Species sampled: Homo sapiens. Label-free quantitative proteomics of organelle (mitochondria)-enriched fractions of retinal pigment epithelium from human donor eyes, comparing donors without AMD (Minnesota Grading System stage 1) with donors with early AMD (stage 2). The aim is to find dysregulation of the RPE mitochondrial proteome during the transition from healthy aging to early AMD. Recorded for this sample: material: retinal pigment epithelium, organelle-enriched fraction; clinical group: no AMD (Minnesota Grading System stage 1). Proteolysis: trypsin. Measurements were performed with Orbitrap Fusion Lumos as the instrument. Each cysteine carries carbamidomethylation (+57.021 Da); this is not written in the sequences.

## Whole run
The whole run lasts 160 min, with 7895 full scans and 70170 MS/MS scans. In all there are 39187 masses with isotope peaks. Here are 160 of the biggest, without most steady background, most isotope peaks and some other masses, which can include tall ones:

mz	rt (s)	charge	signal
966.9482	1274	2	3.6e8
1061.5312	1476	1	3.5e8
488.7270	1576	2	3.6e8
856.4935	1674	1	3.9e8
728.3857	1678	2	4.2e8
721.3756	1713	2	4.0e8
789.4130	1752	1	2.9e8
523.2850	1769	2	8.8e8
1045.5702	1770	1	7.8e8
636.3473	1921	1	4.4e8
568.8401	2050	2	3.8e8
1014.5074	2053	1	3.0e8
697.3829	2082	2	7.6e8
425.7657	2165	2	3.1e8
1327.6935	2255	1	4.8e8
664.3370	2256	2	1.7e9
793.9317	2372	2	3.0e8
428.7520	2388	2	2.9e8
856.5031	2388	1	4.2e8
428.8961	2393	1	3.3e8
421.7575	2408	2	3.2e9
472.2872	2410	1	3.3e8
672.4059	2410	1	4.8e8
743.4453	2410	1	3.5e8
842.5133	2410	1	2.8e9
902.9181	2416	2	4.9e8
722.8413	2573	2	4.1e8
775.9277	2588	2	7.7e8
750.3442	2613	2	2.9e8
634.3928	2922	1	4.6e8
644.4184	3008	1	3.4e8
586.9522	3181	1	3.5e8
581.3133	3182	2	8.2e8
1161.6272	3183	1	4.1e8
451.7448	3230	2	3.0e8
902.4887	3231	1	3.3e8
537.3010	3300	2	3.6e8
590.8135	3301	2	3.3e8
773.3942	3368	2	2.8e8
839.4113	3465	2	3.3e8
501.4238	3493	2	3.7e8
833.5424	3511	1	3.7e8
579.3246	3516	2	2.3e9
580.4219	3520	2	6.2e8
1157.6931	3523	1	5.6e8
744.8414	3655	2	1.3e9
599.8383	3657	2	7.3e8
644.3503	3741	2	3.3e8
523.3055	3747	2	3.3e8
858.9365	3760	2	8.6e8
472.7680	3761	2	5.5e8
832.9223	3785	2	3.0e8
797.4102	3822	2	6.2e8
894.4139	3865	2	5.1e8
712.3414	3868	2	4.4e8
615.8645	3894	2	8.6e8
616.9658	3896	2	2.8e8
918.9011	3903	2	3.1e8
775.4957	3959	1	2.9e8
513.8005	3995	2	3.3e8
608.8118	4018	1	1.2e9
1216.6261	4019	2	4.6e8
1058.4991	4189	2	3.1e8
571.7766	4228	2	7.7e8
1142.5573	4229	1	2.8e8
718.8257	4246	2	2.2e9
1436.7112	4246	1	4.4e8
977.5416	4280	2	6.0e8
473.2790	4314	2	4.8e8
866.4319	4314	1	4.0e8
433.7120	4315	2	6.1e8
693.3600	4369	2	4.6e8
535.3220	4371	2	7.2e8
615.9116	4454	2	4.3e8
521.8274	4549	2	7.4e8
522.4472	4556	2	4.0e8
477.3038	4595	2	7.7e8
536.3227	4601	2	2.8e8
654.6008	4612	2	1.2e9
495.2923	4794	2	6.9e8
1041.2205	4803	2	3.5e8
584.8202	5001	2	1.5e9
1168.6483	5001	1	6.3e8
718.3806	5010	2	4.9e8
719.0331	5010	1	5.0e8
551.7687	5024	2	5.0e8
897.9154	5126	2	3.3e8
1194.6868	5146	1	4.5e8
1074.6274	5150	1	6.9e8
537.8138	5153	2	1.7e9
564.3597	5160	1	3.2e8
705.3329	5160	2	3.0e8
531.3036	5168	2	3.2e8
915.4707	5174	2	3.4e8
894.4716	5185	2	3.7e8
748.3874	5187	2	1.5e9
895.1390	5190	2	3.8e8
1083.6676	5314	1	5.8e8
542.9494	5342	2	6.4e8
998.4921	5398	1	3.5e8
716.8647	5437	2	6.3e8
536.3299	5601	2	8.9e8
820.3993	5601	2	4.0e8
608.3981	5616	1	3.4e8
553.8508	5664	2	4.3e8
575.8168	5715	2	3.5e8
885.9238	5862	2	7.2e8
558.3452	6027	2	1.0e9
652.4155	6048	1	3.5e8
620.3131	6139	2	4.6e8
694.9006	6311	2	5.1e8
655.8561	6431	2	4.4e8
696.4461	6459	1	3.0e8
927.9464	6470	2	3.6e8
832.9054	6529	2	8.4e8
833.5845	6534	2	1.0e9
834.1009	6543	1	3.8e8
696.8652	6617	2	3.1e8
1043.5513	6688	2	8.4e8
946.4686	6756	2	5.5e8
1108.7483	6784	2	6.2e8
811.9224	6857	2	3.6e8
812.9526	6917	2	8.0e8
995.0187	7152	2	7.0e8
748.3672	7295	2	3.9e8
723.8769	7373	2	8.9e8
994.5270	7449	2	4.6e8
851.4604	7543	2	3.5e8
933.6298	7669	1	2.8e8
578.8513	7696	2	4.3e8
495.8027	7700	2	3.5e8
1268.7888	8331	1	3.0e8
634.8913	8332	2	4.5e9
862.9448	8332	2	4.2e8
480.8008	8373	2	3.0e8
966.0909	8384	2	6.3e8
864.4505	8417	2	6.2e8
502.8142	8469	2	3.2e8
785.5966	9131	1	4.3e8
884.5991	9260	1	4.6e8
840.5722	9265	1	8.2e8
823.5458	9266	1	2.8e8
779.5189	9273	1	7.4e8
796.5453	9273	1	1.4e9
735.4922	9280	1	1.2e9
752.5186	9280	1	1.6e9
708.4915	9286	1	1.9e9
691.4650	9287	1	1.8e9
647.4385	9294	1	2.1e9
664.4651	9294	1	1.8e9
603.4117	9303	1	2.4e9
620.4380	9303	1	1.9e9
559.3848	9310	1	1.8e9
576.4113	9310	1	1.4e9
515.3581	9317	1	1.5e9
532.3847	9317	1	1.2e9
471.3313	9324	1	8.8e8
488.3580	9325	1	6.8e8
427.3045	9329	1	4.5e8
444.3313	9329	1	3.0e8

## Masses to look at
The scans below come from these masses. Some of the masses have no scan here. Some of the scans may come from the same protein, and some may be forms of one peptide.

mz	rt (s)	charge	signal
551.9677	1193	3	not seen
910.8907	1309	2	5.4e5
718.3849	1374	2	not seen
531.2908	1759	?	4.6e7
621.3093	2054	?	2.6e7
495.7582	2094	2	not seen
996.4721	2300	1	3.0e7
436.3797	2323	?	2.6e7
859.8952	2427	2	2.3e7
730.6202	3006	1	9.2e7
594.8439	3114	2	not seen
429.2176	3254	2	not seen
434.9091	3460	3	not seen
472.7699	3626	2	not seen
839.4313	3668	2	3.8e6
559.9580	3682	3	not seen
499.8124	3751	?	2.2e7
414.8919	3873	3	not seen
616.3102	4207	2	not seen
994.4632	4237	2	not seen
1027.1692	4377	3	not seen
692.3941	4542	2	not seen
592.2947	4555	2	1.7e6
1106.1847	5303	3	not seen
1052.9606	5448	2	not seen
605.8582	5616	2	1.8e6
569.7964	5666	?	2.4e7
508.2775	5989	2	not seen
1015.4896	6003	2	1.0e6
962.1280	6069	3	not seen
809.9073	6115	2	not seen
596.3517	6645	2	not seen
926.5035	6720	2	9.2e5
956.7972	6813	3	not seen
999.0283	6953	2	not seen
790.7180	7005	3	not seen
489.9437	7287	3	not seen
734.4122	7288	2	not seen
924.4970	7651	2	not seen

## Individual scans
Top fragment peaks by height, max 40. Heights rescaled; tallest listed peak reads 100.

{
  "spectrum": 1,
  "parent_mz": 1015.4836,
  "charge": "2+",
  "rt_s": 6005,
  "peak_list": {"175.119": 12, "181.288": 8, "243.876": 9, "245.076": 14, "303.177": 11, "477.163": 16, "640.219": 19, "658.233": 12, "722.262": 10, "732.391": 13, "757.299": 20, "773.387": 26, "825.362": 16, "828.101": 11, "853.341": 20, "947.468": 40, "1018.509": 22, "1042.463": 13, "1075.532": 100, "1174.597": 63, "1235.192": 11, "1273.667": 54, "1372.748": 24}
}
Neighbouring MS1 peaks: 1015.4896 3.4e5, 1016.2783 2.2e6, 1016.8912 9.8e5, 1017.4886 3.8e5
Identified fragments:
y1 +R	175.119
y3 +AG	303.177
y7	732.391
y10 +GSA	947.468
y11 +A	1018.509
y12 +G	1075.532
y13 +V	1174.597
y14 +V	1273.667
y15 +V	1372.748
b2 +DE	245.076
b5 +YSY	658.233
b6 +V	757.299
b4-H2O	477.163
b5-H2O	640.219
Hits:
* DEYSYVVVGAGSAGCVLAGR 0.99

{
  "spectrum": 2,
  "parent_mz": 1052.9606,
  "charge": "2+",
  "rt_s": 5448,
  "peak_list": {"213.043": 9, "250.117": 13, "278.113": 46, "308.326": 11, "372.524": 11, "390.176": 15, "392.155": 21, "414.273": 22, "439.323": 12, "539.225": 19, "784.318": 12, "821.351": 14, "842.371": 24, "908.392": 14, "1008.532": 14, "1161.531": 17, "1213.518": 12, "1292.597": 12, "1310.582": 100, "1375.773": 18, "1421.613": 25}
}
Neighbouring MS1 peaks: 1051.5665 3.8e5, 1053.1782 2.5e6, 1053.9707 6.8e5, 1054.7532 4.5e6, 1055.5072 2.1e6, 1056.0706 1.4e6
Identified fragments:
y8	821.351
y9 +S	908.392
y12 +GFT	1213.518
y13 +P	1310.582
b2 +NY	278.113
b3 +N	392.155
b4 +F	539.225
y14-NH3	1421.613
a2	250.117
int. NFQ	390.176
Hits:
* NYNFQQPGFTSGTGHFTAM 0.90

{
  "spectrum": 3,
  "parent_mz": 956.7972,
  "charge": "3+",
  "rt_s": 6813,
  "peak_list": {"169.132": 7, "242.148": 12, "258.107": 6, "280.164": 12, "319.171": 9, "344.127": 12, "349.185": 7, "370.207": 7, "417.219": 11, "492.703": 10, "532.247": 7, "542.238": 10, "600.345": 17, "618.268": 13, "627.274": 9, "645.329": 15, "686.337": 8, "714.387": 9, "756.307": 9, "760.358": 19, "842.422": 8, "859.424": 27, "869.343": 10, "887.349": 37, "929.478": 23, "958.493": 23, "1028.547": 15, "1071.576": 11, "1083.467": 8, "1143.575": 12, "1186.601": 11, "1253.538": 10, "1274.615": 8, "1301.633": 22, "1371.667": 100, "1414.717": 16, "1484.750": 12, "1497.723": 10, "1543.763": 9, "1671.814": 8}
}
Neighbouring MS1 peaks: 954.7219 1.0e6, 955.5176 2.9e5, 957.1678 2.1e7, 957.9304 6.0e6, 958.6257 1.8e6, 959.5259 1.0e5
Identified fragments:
y3 +SGR	319.171
y6 +PLA	600.345
y7 +N	714.387
y9 +SQ	929.478
y10 +V	1028.547
y11 +D	1143.575
y12 +M	1274.615
y13 +P	1371.667
y13++	686.337
y14 +L	1484.750
b6	756.307
b7 +M	887.349
b8++ +P	492.703
b9 +V	1083.467
b9++	542.238
b13	1497.723
y7-NH3++	349.185
b7-H2O	869.343
b11-H2O	1253.538
b11-H2O++	627.274
int. PMD	344.127
Hits:
* CQTHQTMPVTSILPMDVSQNPLASGR 0.99
Likely interfering peptide: LQQELDDLVVDLDNQR, charge 2, m/z 956.98; its peaks: b2 242.148, b3 370.207, y3 417.219, y4 532.247, y5 645.329, y6 760.358, y7 859.424, y8 958.493, y9 1071.576, y10 1186.601, y11 1301.633, y12 1414.717, y13 1543.763, y14 1671.814

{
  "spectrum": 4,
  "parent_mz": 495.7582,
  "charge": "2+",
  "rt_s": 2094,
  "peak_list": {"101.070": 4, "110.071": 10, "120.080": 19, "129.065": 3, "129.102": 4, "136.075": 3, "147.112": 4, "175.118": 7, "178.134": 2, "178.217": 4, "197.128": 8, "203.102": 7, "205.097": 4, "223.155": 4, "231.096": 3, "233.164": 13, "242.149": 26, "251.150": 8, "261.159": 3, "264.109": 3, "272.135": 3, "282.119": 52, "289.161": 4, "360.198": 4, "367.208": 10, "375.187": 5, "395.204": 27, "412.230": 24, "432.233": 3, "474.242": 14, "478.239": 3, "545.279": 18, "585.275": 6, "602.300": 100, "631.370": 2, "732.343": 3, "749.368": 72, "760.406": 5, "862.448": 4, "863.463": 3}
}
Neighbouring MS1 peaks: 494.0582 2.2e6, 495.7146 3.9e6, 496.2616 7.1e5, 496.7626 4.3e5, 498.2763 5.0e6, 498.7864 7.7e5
Identified fragments:
y1 +R	175.118
y2 +N	289.161
y3 +A	360.198
y4 +N	474.242
y5 +A	545.279
y6 +G	602.300
y7 +F	749.368
y7++	375.187
y8 +L	862.448
b2 +GA	129.065
b3 +L	242.149
y2-NH3	272.135
y6-NH3	585.275
y7-NH3	732.343
a2	101.070
int. FG	205.097
int. LF-CO	233.164
int. LF	261.159
imm. F	120.080
Hits:
* GALFGANANR 0.99

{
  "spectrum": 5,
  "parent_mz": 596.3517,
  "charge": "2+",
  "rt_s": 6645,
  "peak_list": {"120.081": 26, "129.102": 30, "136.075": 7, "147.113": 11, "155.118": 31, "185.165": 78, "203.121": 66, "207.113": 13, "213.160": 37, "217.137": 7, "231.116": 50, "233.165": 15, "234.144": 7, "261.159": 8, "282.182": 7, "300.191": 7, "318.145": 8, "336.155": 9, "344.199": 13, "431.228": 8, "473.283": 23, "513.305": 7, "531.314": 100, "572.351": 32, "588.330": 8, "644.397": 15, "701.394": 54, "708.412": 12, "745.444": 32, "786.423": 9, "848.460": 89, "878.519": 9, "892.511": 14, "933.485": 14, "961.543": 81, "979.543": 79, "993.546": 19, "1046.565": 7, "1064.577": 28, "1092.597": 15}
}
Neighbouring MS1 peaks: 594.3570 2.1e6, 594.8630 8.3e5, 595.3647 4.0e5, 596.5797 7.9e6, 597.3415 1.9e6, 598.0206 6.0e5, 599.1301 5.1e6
Identified fragments:
y1 +K	147.113
y2 +S	234.144
y5 +PSL	531.314
y6 +I	644.397
y7 +T	745.444
y8 +F	892.511
y9 +S	979.543
b2 +VL	213.160
b3 +S	300.191
y1-H2O	129.102
y5-H2O	513.305
b3-H2O	282.182
a2	185.165
int. SFT-H2O	318.145
int. SFT	336.155
imm. F	120.081
Hits:
* VLSFTIPSLSK 0.99

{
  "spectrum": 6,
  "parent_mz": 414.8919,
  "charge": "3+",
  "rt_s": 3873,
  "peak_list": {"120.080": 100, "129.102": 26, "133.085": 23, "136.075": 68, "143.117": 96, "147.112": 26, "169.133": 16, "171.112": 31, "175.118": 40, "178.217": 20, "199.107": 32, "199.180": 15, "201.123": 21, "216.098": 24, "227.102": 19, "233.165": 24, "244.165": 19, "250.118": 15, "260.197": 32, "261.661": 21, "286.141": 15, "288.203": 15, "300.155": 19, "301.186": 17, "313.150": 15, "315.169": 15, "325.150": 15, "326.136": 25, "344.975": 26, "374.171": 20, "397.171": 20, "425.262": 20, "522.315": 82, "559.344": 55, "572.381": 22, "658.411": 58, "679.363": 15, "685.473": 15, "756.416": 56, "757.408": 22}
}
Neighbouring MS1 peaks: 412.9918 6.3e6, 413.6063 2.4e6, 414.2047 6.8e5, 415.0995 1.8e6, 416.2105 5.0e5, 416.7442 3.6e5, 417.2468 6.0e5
Identified fragments:
y1 +R	175.118
y2 +L	288.203
y3 +H	425.262
y4 +P	522.315
y4++	261.661
y6 +AY	756.416
b2 +PE	227.102
b3 +F	374.171
a2	199.107
imm. F	120.080
imm. Y	136.075
Hits:
* PEFIAYPHLR 0.99

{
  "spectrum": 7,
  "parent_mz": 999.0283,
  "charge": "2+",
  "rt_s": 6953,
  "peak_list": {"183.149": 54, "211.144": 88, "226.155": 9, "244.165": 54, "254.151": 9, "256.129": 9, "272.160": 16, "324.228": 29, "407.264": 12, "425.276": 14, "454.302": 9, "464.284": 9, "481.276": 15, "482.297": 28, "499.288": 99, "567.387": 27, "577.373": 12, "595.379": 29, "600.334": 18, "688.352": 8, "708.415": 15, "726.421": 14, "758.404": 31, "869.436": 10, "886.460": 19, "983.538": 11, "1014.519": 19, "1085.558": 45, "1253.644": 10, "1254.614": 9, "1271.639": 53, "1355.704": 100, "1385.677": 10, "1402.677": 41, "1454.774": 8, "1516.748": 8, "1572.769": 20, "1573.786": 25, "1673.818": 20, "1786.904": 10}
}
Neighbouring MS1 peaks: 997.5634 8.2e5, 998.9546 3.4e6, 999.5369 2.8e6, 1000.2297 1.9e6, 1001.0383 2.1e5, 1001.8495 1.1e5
Identified fragments:
y2 +PK	244.165
y5 +PGT	499.288
y6 +T	600.334
y8 +GT	758.404
y9 +Q	886.460
y10 +Q	1014.519
y11 +A	1085.558
y12 +W	1271.639
y13 +M	1402.677
y15 +GL	1572.769
y16 +T	1673.818
y17 +L	1786.904
b2 +PL	211.144
b3 +L	324.228
b4 +T	425.276
b5 +G	482.297
b6 +L	595.379
b7 +M	726.421
b9 +WA	983.538
y2-H2O	226.155
y5-H2O	481.276
y9-NH3	869.436
y12-NH3	1254.614
b4-H2O	407.264
b5-H2O	464.284
b6-H2O	577.373
b7-H2O	708.415
a2	183.149
a5	454.302
a6	567.387
int. LTG-H2O	254.151
int. TPG	256.129
int. LTG	272.160
Hits:
* PLLTGLMWAQQGTTPGTPK 0.99

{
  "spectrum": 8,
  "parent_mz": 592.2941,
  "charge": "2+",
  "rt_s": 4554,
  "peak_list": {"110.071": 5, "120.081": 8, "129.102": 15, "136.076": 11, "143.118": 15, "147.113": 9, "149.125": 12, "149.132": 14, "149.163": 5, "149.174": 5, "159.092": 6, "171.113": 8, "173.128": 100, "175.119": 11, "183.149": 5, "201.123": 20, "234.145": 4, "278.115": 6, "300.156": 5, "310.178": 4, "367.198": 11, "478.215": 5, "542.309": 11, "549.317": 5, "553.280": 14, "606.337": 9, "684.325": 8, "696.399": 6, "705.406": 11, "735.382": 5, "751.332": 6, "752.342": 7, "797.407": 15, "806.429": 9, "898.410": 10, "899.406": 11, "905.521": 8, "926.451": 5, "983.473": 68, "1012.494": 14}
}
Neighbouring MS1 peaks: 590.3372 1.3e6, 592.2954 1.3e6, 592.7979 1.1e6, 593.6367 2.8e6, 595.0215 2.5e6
Identified fragments:
y1 +K	147.113
y2 +Y	310.178
y3 +G	367.198
y4 +W	553.280
y5 +M	684.325
y6 +I	797.407
y7 +E	926.451
y8 +G	983.473
b2 +TV	201.123
y1-H2O	129.102
a2	173.128
int. GEI	300.156
imm. Y	136.076
imm. W	159.092
Hits:
* TVGEIMWGYK 0.99

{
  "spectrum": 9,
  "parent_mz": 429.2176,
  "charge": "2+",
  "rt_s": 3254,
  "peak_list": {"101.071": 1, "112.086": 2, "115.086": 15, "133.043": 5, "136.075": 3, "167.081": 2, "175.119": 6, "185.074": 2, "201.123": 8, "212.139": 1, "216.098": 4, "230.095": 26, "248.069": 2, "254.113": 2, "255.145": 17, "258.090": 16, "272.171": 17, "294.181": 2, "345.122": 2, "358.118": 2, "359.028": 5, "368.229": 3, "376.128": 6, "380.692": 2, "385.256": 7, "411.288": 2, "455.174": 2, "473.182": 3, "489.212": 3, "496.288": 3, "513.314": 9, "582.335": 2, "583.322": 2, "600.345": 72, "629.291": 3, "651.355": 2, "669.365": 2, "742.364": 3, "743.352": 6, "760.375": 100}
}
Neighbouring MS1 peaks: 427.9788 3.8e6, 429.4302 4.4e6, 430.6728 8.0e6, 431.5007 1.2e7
Identified fragments:
y1 +R	175.119
y2 +P	272.171
y3 +L	385.256
y4 +Q	513.314
y5 +S	600.345
y6 +C	760.375
y6++	380.692
b2 +PC	258.090
b3 +S	345.122
b4 +Q	473.182
y2-NH3	255.145
y3-NH3	368.229
y4-NH3	496.288
y5-H2O	582.335
y5-NH3	583.322
y6-H2O	742.364
y6-NH3	743.352
b4-H2O	455.174
a2	230.095
int. SQ	216.098
int. CS	248.069
int. CSQ-H2O	358.118
int. CSQ	376.128
int. CSQL	489.212
imm. Q	101.071
imm. R-NH3	112.086
imm. C(cam)	133.043
Hits:
* PCSQLPR 0.99

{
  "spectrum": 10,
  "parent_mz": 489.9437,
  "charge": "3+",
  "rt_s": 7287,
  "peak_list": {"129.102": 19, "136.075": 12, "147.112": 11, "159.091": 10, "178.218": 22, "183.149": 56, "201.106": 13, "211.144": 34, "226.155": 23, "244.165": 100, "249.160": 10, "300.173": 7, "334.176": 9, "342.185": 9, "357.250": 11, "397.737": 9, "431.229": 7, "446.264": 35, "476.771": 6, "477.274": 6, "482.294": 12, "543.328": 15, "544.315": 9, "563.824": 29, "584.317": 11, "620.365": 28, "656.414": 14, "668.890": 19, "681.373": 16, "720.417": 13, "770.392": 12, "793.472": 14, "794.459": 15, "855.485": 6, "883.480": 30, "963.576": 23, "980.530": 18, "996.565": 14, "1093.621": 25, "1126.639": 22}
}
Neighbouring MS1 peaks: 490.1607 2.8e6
Identified fragments:
y1 +K	147.112
y2 +P	244.165
y3 +L	357.250
y4 +W	543.328
y5 +L	656.414
y6 +H	793.472
y8 +GL	963.576
y8++	482.294
y9 +Y	1126.639
y9++	563.824
y10++ +L	620.365
y11++ +P	668.890
y11+++	446.264
b3 +MPL	342.185
y1-H2O	129.102
y2-H2O	226.155
a2	201.106
int. PL-CO	183.149
int. PL	211.144
int. LW	300.173
int. LYG	334.176
int. PLYG	431.229
int. PLYGL	544.315
int. PLYGLH	681.373
imm. Y	136.075
imm. W	159.091
Hits:
* MPLYGLHLWLPK 0.99

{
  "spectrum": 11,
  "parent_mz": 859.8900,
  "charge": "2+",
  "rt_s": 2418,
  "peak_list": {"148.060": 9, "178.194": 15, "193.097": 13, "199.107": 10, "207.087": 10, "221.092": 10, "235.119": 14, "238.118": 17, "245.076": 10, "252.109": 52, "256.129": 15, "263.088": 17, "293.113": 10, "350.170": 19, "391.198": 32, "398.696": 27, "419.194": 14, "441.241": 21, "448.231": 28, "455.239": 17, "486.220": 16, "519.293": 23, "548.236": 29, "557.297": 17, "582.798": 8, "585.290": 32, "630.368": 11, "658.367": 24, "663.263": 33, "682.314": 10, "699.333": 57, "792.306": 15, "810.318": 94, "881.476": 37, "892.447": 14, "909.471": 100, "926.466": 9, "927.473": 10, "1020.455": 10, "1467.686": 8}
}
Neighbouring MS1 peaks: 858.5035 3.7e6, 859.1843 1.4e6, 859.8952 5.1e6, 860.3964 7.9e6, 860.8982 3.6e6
Identified fragments:
y1 +E	148.060
y2 +D	263.088
y7	810.318
y9 +PL	1020.455
y13	1467.686
b2 +HN	252.109
b4 +PH	486.220
b5 +V	585.290
b6 +N	699.333
b7++ +P	398.696
b8 +L	909.471
b8++	455.239
b11++ +PTG	582.798
y2-H2O	245.076
y7-H2O	792.306
b6-NH3	682.314
b8-NH3	892.447
a5	557.297
a8	881.476
int. GY-CO	193.097
int. PT	199.107
int. GY	221.092
int. PH	235.119
int. PTG-H2O	238.118
int. PTG	256.129
int. YE	293.113
int. PTGY	419.194
int. NPHV	448.231
int. PTGYE	548.236
int. PHVNPL	658.367
int. PTGYED	663.263
Hits:
* HNPHVNPLPTGYEDE 0.99

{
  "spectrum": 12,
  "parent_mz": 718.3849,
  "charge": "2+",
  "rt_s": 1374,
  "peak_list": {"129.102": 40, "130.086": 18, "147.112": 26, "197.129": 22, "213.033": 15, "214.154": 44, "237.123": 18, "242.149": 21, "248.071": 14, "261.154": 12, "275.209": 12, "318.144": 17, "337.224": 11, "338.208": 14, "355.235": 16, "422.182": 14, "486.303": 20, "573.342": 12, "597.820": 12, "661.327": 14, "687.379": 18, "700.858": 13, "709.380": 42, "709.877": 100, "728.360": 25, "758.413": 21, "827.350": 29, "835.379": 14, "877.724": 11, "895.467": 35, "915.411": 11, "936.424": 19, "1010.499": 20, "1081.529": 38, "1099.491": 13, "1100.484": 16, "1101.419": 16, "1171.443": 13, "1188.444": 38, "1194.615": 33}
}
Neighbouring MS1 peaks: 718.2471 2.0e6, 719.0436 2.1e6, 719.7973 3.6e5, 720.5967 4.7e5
Identified fragments:
y1 +K	147.112
y2 +K	275.209
y4 +PN	486.303
y5 +S	573.342
y6 +N	687.379
y7 +A	758.413
y8 +H	895.467
y9 +D	1010.499
y10 +A	1081.529
y11 +L	1194.615
y11++	597.820
b2 +QL	242.149
b3 +L	355.235
y1-H2O	129.102
y1-NH3	130.086
b3-H2O	337.224
b3-NH3	338.208
b6-NH3	661.327
a2	214.154
precursor-H2O++	709.380
precursor-NH3++	709.877
Hits:
* QLLADHANSPNKK 0.99

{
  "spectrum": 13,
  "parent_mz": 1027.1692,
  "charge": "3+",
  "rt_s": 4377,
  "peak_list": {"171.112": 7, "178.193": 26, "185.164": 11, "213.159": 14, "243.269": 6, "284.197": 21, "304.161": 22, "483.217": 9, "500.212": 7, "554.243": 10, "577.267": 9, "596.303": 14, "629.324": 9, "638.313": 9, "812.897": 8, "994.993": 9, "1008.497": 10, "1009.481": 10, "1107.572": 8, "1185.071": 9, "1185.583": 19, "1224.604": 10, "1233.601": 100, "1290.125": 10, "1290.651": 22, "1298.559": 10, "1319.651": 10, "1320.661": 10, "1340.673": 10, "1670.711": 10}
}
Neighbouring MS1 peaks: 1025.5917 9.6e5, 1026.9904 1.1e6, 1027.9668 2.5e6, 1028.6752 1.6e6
Identified fragments:
y9	1107.572
y11 +PD	1319.651
y21++	1185.071
y22++ +P	1233.601
y23++ +L	1290.125
y24++ +T	1340.673
y22-H2O++	1224.604
b5-H2O	483.217
b6-H2O	596.303
a2	171.112
y21++ isotope	1185.583
y11 isotope	1320.661
Hits:
* TPNSTLPPAGRPSEEPEPDYEAIQTLNR 0.60

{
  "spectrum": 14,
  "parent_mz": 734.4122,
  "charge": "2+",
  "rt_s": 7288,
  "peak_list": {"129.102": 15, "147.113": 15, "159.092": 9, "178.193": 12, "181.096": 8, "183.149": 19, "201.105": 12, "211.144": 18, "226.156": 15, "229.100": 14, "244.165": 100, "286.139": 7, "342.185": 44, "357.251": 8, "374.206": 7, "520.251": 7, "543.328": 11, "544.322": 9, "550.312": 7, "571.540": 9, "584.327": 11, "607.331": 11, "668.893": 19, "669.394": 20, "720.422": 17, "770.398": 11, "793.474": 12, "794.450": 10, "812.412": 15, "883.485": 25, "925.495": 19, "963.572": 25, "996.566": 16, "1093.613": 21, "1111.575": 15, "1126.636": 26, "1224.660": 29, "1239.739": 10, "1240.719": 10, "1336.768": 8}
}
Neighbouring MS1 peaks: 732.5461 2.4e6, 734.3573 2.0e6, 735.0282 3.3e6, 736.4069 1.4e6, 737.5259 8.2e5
The same neutral mass as scan 10, at another charge and at about the same time. The peaks in common include that scan's y1, y2, y3, y4, y6, y8, y9 and y11++.
Identified fragments:
y1 +K	147.113
y2 +P	244.165
y3 +L	357.251
y4 +W	543.328
y6 +HL	793.474
y8 +GL	963.572
y9 +Y	1126.636
y11 +PL	1336.768
y11++	668.893
b2 +MP	229.100
b3 +L	342.185
b7	812.412
b8 +L	925.495
b9 +W	1111.575
b10 +L	1224.660
y1-H2O	129.102
y2-H2O	226.156
a2	201.105
int. PL-CO	183.149
int. PL	211.144
int. PLY	374.206
int. LHLW	550.312
imm. W	159.092
y11++ isotope	669.394
Hits:
* MPLYGLHLWLPK 0.99

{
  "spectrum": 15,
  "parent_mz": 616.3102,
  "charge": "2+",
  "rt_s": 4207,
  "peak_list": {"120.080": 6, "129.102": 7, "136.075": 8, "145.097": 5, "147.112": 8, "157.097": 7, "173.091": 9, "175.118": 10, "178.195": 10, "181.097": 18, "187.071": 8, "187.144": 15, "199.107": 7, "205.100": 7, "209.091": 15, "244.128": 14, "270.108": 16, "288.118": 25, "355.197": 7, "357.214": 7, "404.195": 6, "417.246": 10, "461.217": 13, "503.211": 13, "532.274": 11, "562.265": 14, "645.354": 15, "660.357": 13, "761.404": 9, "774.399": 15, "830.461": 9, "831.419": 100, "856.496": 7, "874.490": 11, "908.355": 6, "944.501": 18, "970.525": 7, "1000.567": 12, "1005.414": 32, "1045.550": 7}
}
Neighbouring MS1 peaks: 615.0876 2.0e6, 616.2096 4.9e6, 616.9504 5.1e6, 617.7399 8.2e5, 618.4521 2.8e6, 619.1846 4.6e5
Identified fragments:
y1 +R	175.118
y3 +LE	417.246
y4 +D	532.274
y5 +L	645.354
y6 +E	774.399
y7 +G	831.419
y8 +L	944.501
y9 +T	1045.550
b2 +AD	187.071
b3 +T	288.118
b3-H2O	270.108
Hits:
* ADTLGELDLER 0.99

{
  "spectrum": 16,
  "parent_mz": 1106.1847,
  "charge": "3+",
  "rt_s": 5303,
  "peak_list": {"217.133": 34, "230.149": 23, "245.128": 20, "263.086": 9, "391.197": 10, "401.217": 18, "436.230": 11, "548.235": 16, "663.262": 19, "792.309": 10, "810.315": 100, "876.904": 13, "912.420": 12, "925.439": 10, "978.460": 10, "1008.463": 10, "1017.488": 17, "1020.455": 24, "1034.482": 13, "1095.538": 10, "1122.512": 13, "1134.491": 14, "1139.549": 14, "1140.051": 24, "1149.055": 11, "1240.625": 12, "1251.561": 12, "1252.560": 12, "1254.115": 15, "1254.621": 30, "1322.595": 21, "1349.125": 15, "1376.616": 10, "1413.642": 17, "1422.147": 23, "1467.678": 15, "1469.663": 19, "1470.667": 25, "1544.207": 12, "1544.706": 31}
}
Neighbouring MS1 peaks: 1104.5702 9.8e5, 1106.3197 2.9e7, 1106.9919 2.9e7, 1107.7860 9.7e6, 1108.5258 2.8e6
Compared with scan 11, the neutral mass is about 1597.77 Da heavier. The peaks in common include scan 11's y2, y7, y9 and y13. Shifted by that mass, divided by the ion's charge: scan 11's b8++ to 1254.115 (b22++ here).
Identified fragments:
y2 +DE	263.086
y7	810.315
y9 +PL	1020.455
y10 +N	1134.491
y13 +PHV	1467.678
y25++	1422.147
y27++ +PF	1544.207
b2 +TK	230.149
b16++	925.439
b20++	1149.055
b22++ +PL	1254.115
y7-H2O	792.309
y25-NH3++	1413.642
b8-NH3	912.420
b20-H2O++	1140.051
int. PF-CO	217.133
int. PF	245.128
int. PTGYE	548.235
int. PTGYED	663.262
b22++ isotope	1254.621
y27++ isotope	1544.706
Hits:
* TKPFPWGDGNHTLFHNPHVNPLPTGYEDE 0.90
Likely interfering peptide: AMLSGPGQFAENETNEVNFR, charge 2, m/z 1106.01; its peaks: y3 436.230, y9 1122.512, y10 1251.561, y11 1322.595, y12 1469.663

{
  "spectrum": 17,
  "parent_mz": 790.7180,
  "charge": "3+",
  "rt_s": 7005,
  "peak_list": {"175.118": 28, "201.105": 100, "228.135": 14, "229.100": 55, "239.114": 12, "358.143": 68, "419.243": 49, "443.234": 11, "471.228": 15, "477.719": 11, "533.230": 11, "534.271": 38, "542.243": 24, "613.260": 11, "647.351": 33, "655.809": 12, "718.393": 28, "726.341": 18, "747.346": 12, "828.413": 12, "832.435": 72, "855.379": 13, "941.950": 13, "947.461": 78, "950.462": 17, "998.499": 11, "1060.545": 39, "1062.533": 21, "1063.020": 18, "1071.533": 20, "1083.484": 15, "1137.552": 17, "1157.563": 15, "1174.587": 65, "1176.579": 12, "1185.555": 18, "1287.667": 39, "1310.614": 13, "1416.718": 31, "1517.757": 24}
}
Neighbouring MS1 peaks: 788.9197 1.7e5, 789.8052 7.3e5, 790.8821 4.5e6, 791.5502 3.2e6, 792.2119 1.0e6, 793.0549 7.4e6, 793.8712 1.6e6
Identified fragments:
y1 +R	175.118
y3 +MI	419.243
y4 +D	534.271
y5 +I	647.351
y6 +A	718.393
y7 +N	832.435
y8 +D	947.461
y9 +L	1060.545
y10 +N	1174.587
y11 +I	1287.667
y12 +E	1416.718
y13 +T	1517.757
y17++	950.462
y19++ +EI	1071.533
b2 +PM	229.100
b3 +E	358.143
b4 +I	471.228
b9++	477.719
b10 +E	1083.484
b10++	542.243
b12 +IN	1310.614
b12++	655.809
y10-NH3	1157.563
y17-NH3++	941.950
y18-NH3++	998.499
y19-H2O++	1062.533
y19-NH3++	1063.020
b10-H2O++	533.230
a2	201.105
a4	443.234
int. IN	228.135
int. TH	239.114
Hits:
* PMEISGTHTEINLDNAIDMIR 0.99

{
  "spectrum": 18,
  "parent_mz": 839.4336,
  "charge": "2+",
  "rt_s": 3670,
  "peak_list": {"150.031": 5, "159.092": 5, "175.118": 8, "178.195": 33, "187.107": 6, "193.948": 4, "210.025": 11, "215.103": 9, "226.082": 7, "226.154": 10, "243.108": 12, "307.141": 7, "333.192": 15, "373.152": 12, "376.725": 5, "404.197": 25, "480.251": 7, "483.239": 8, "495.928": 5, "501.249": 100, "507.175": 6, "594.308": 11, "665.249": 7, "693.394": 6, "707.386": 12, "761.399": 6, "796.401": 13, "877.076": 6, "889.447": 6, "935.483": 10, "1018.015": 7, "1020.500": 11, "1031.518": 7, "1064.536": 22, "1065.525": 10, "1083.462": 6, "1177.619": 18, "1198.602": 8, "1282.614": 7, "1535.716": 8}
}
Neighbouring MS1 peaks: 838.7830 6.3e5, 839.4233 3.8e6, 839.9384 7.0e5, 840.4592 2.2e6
Identified fragments:
y2 +CK	307.141
y3 +P	404.197
y4 +P	501.249
y10	1198.602
b5	480.251
b6 +N	594.308
b7 +I	707.386
b9 +ID	935.483
b10 +E	1064.536
b11 +L	1177.619
y4-H2O	483.239
Hits:
* IATGHNIIDELPPCK 0.99

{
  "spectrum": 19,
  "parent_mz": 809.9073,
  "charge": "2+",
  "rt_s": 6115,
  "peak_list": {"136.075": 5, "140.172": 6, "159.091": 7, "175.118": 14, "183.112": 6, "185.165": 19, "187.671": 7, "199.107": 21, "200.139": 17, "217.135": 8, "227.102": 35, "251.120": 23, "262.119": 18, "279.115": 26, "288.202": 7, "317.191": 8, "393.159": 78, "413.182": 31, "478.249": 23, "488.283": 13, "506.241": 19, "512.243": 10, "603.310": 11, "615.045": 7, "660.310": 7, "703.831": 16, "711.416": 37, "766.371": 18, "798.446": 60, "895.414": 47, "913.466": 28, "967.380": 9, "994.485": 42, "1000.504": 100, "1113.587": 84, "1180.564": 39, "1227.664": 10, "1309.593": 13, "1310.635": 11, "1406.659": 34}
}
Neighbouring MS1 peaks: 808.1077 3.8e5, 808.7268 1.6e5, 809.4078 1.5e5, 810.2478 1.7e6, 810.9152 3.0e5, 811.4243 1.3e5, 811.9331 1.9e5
Identified fragments:
y1 +R	175.118
y2 +I	288.202
y4 +AE	488.283
y5 +D	603.310
y6 +Y	766.371
y7 +E	895.414
y8 +V	994.485
y9 +W	1180.564
y10 +E	1309.593
y11 +P	1406.659
y11++	703.831
a2	185.165
int. PEW	413.182
imm. Y	136.075
imm. W	159.091
Hits:
* IVPEWVEYDAEIR 0.99
Likely interfering peptide: MFNIISDSPSPIAAR, charge 2, m/z 809.92; its peaks: b2 279.115, y3 317.191, b3 393.159, b4 506.241, y7 711.416, y8 798.446, y10 1000.504, y11 1113.587

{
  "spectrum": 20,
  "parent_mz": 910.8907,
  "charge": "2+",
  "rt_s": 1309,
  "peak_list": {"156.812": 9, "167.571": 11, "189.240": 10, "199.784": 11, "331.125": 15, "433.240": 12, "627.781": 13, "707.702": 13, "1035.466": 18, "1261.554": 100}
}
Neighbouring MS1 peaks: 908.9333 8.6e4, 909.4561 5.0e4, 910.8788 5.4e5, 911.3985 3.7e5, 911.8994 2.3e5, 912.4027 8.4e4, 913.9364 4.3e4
Identified fragments:
y4	433.240
y10	1035.466
y12 +PE	1261.554
b4	331.125
Hits:
* SGGETQPEGEGETETQGK 0.60

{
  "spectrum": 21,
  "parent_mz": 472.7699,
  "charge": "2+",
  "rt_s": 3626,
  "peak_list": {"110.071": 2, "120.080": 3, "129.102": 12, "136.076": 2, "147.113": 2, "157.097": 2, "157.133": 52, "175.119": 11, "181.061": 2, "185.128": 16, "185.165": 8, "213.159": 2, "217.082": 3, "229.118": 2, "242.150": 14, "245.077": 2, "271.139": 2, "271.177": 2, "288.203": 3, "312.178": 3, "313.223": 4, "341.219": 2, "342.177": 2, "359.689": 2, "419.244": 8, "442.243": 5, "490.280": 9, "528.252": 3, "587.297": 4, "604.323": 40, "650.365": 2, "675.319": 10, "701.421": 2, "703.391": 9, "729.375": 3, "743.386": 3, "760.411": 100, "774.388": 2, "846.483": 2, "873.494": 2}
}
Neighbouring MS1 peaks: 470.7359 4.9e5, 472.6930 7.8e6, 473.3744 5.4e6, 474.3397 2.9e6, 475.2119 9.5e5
Identified fragments:
y1 +R	175.119
y2 +L	288.203
y3 +M	419.244
y4 +A	490.280
y5 +N	604.323
y6 +V	703.391
y7 +G	760.411
y8 +L	873.494
b2 +AL	185.128
b3 +G	242.150
b4 +V	341.219
y2-NH3	271.177
y5-NH3	587.297
y7-NH3	743.386
a2	157.133
a4	313.223
int. GV-CO	129.102
int. GV	157.097
int. GVN	271.139
int. GVNA	342.177
Hits:
* ALGVNAMLR 0.99

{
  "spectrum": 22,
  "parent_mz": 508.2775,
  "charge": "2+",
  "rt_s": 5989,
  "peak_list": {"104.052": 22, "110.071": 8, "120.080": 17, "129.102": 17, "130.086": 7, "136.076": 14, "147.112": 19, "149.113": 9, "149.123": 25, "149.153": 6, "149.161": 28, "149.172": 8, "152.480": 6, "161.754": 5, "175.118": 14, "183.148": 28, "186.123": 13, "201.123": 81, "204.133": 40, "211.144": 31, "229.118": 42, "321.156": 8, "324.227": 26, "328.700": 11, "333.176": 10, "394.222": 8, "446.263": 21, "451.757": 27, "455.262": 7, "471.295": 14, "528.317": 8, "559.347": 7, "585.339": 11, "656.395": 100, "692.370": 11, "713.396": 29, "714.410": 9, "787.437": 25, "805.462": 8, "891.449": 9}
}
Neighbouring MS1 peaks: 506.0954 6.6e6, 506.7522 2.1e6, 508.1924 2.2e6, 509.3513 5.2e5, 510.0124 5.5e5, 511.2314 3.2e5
Identified fragments:
y1 +K	147.112
y2 +G	204.133
y3 +E	333.176
y4 +L	446.263
y5 +L	559.347
y6 +P	656.395
y6++	328.700
y7 +M	787.437
y7++	394.222
b2 +DL	229.118
y1-H2O	129.102
y1-NH3	130.086
y2-H2O	186.123
a2	201.123
int. PL-CO	183.148
int. PL	211.144
int. PLL	324.227
imm. M	104.052
Hits:
* DLMPLLEGK 0.99

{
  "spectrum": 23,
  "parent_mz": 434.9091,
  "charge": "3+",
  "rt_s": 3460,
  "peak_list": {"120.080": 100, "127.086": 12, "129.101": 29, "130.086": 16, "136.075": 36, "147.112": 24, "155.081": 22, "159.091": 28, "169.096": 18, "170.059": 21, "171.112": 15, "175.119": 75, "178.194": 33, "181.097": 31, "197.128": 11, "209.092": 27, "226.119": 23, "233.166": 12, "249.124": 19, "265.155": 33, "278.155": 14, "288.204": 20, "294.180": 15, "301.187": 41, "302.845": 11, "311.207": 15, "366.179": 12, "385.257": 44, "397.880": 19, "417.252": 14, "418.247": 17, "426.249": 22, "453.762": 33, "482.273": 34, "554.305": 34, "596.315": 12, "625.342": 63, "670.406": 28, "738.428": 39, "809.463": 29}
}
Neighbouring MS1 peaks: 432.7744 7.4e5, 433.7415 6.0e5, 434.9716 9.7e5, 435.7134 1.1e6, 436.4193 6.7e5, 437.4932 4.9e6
Identified fragments:
y1 +R	175.119
y2 +L	288.204
y4 +HE	554.305
y5 +A	625.342
y6 +L	738.428
y7 +A	809.463
y8++ +P	453.762
y9++ +G	482.273
b2-H2O	209.092
int. GPA	226.119
Hits:
* EPLGPALAHELR 0.99

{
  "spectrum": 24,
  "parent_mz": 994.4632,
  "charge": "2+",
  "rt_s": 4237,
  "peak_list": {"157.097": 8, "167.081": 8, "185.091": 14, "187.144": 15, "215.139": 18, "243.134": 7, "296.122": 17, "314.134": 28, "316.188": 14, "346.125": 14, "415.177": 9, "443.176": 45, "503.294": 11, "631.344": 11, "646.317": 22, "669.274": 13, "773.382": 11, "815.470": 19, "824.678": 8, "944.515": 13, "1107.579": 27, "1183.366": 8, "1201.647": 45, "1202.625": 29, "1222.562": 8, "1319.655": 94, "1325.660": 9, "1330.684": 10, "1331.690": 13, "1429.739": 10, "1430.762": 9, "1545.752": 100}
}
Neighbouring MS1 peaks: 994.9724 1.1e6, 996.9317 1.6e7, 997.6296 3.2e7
Identified fragments:
y4	503.294
y7 +AIQ	815.470
y8 +E	944.515
y9 +Y	1107.579
y11 +PD	1319.655
y13 +PE	1545.752
y13++	773.382
b2 +PS	185.091
b3 +E	314.134
b4 +E	443.176
b6 +PE	669.274
b2-H2O	167.081
b3-H2O	296.122
a2	157.097
int. TL-CO	187.144
int. TL	215.139
int. SEE	346.125
Hits:
* PSEEPEPDYEAIQTLNR 0.99

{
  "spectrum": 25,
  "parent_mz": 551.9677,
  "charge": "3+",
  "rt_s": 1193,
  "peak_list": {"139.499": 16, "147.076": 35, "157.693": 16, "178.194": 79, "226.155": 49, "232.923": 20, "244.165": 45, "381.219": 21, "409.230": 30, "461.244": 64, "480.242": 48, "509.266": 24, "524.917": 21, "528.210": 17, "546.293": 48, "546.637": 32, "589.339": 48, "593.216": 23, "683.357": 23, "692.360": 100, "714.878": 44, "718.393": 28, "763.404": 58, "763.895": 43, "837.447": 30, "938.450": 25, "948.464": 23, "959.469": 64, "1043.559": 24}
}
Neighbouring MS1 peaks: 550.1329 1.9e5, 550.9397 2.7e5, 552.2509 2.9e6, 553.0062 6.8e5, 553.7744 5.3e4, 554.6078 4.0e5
Identified fragments:
y4	461.244
y5 +K	589.339
y6 +E	718.393
y7++ +V	409.230
y9 +PE	1043.559
y12++ +KQE	714.878
y13++ +P	763.404
b2 +KP	226.155
b7	837.447
precursor-NH3+++	546.293
Hits:
* KPKQEPEVEKASQR 0.99

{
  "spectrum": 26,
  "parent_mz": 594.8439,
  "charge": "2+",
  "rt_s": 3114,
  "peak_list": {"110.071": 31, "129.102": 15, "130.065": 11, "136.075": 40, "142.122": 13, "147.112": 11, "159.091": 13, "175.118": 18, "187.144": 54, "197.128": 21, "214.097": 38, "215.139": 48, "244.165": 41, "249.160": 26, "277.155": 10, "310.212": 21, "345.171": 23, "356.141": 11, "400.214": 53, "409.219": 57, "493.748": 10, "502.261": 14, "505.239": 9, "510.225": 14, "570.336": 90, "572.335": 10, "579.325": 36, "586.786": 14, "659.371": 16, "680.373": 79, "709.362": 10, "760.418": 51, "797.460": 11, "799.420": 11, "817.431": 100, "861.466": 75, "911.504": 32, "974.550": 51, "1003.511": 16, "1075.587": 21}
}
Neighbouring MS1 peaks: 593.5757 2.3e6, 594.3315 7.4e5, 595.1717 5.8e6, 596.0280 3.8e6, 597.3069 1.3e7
Identified fragments:
y1 +K	147.112
y2 +P	244.165
y5 +QSL	572.335
y6 +S	659.371
y7 +T	760.418
y8 +T	861.466
y9 +L	974.550
y10 +T	1075.587
b2 +LT	215.139
y1-H2O	129.102
b2-H2O	197.128
b3-H2O	310.212
a2	187.144
Hits:
* LTLTTSQSLPK 0.99

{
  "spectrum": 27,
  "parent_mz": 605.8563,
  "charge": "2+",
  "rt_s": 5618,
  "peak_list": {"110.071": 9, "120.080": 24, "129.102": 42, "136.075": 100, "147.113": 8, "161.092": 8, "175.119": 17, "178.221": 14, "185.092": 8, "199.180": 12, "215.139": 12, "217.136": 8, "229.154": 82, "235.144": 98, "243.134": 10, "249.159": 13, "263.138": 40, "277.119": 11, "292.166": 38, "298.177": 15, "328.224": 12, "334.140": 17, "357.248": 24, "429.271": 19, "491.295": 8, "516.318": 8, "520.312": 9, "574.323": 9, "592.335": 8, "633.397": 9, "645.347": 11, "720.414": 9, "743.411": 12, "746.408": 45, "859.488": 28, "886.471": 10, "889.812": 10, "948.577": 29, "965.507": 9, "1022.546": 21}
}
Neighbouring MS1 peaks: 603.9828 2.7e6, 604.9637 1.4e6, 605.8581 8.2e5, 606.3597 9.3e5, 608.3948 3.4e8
Identified fragments:
y2 +PI	229.154
y3 +K	357.248
y4 +Y	520.312
y5 +L	633.397
y8 +TTL	948.577
b2 +YV	263.138
a2	235.144
int. TL	215.139
int. YK	292.166
int. TLL	328.224
int. TTLL	429.271
imm. Y	136.075
Hits:
* YVTTLLYKPI 0.99

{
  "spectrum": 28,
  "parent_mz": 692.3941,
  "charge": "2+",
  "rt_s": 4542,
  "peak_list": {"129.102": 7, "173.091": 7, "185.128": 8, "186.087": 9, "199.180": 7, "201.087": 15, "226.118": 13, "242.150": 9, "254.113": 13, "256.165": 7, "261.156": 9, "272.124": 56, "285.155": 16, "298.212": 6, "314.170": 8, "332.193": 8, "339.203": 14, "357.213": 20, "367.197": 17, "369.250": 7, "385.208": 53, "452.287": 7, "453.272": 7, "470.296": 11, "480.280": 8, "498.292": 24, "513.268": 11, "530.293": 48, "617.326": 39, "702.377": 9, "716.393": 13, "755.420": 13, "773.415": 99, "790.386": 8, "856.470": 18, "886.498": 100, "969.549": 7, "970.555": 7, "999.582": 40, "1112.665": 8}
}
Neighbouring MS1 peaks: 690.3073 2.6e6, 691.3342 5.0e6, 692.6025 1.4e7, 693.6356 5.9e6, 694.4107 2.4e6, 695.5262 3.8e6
Identified fragments:
y2 +NK	261.156
y3 +A	332.193
y5 +PT	530.293
y6 +S	617.326
y7 +V	716.393
y8 +G	773.415
y9 +L	886.498
y10 +I	999.582
y11 +L	1112.665
b2 +EA	201.087
b3 +A	272.124
b4 +L	385.208
b5 +I	498.292
y1-H2O	129.102
y5-NH3	513.268
b3-H2O	254.113
b4-H2O	367.197
b5-H2O	480.280
a2	173.091
a4	357.213
a5	470.296
int. AL	185.128
int. AN	186.087
int. AAL	256.165
int. ALI	298.212
int. AALI	369.250
Hits:
* EAALILGVSPTANK 0.99

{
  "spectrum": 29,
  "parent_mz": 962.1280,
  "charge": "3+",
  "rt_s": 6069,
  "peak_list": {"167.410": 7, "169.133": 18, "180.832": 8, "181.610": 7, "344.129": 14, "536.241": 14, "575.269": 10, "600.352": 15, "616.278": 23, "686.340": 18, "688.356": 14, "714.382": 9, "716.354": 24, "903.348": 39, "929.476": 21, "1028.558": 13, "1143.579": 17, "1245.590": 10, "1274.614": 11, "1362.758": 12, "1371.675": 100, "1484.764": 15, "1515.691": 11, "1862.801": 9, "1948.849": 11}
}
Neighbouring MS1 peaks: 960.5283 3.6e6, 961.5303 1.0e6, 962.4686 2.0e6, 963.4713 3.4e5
Against scan 3, the neutral mass is about 15.99 Da heavier. The peaks in common include scan 3's y7, y9, y10, y11, y12, y13, y13++ and y14. Moved by the same mass: that scan's b7 to 903.348.
Identified fragments:
y6	600.352
y7 +N	714.382
y9 +SQ	929.476
y10 +V	1028.558
y11 +D	1143.579
y12 +M	1274.614
y13 +P	1371.675
y13++	686.340
y14 +L	1484.764
b7	903.348
int. PMD	344.129
Hits:
* CQTHQTM[Oxidation]PVTSILPMDVSQNPLASGR 0.90

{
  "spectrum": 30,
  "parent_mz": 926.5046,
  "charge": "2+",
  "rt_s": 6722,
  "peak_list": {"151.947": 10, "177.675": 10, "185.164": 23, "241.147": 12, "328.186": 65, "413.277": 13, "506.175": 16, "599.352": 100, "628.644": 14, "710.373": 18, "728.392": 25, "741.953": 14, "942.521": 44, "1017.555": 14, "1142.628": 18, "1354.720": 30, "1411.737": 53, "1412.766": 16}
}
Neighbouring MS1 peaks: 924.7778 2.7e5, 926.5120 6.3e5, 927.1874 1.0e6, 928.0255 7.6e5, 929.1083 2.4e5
Identified fragments:
y5	599.352
y6 +E	728.392
y8 +TI	942.521
y10 +SL	1142.628
y12 +PD	1354.720
y13 +G	1411.737
b3 +IVD	328.186
b7	710.373
a2	185.164
Hits:
* IVDIGPDSLTIEPLNQK 0.90

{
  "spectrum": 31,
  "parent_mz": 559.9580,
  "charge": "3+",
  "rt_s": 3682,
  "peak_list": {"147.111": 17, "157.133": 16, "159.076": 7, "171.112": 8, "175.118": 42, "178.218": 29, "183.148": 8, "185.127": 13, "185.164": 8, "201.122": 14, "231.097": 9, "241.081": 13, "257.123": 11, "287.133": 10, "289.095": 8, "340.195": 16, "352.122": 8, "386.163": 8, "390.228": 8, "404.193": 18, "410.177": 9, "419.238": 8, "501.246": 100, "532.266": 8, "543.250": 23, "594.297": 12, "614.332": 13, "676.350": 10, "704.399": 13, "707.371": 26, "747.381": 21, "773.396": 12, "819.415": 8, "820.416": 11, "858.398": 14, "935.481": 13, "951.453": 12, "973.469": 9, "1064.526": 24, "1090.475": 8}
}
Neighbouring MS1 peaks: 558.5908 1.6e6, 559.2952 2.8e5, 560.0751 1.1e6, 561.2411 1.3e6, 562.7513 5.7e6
The same neutral mass as scan 18, in a different charge state and at about the same time. Recurring here: that scan's b6, b7, b9, b10, y3 and y4.
Identified fragments:
y1 +K	147.111
y3 +PC	404.193
y4 +P	501.246
y5 +L	614.332
y7 +DE	858.398
y13++	747.381
b2 +IA	185.127
b6	594.297
b7 +I	707.371
b9 +ID	935.481
b10 +E	1064.526
a2	157.133
int. TG	159.076
int. TGHN	410.177
Hits:
* IATGHNIIDELPPCK 0.99

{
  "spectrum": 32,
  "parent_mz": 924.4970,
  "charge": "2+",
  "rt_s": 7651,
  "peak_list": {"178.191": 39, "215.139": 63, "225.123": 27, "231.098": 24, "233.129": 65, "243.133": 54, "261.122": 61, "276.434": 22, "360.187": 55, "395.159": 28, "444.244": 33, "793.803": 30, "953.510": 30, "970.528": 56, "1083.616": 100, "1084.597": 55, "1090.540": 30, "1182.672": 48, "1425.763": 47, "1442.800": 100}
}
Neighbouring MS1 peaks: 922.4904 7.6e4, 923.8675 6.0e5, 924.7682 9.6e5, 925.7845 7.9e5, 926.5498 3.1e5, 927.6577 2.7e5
Identified fragments:
y4	444.244
y8	970.528
y9 +I	1083.616
y10 +V	1182.672
y12 +PY	1442.800
b2 +EI	243.133
y8-NH3	953.510
y12-NH3	1425.763
b2-H2O	225.123
a2	215.139
int. YP-CO	233.129
int. YP	261.122
Hits:
* EIYPYVIQELRPTLN 0.90

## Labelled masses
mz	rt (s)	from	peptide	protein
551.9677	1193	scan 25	KPKQEPEVEKASQR	SLC22A8
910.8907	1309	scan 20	SGGETQPEGEGETETQGK (uncertain)	SLC24A1, if the peptide is right
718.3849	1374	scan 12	QLLADHANSPNKK	HADHA
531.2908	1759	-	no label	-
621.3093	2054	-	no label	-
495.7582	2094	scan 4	GALFGANANR	ATP6V1E1
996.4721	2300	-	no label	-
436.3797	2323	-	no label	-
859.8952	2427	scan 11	HNPHVNPLPTGYEDE	COX6A1
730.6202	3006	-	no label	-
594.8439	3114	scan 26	LTLTTSQSLPK	HYCC1
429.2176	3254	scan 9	PCSQLPR	RLBP1
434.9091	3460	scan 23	EPLGPALAHELR	SELENBP1
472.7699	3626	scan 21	ALGVNAMLR	CRABP1
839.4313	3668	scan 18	IATGHNIIDELPPCK	SYPL1
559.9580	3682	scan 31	IATGHNIIDELPPCK	SYPL1
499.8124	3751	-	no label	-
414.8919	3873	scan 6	PEFIAYPHLR	COX6A1
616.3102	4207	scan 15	ADTLGELDLER	ACOT1 (or a close relative)
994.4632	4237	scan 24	PSEEPEPDYEAIQTLNR	PAG1
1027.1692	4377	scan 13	TPNSTLPPAGRPSEEPEPDYEAIQTLNR (uncertain)	PAG1, if the peptide is right
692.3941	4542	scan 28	EAALILGVSPTANK	DNAJC19
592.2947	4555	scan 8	TVGEIMWGYK	SCARB1
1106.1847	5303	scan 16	TKPFPWGDGNHTLFHNPHVNPLPTGYEDE	COX6A1
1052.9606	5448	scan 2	NYNFQQPGFTSGTGHFTAM	GLIPR2
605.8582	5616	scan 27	YVTTLLYKPI	PRKAB1 (or a close relative)
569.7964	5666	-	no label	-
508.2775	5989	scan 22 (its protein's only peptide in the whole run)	DLMPLLEGK	STS (rests on one peptide)
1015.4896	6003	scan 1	DEYSYVVVGAGSAGCVLAGR	CHDH
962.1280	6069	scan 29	CQTHQTM[Oxidation]PVTSILPMDVSQNPLASGR	RRH
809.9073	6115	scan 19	IVPEWVEYDAEIR	UGGT2
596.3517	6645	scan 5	VLSFTIPSLSK	HYCC1 (or a close relative)
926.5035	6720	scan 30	IVDIGPDSLTIEPLNQK	MYO6
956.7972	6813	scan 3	CQTHQTMPVTSILPMDVSQNPLASGR	RRH
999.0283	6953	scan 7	PLLTGLMWAQQGTTPGTPK	MOGS
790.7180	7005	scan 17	PMEISGTHTEINLDNAIDMIR	NNT
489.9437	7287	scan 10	MPLYGLHLWLPK	MT-ND4
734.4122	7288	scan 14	MPLYGLHLWLPK	MT-ND4
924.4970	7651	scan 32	EIYPYVIQELRPTLN	COX5A

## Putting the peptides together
- Scans 5 and 26: 2 peptides of Hyccin (HYCC1, Q9BYI3). These scans cover residues 122-132 and 426-436 of its 521 residues. 1 of the peptides could also come from a close relative.
- Scans 6, 11 and 16: 3 peptides of Cytochrome c oxidase subunit 6A1, mitochondrial (COX6A1, P12074). These scans cover residues 69-78 and 81-109 of its 109 residues.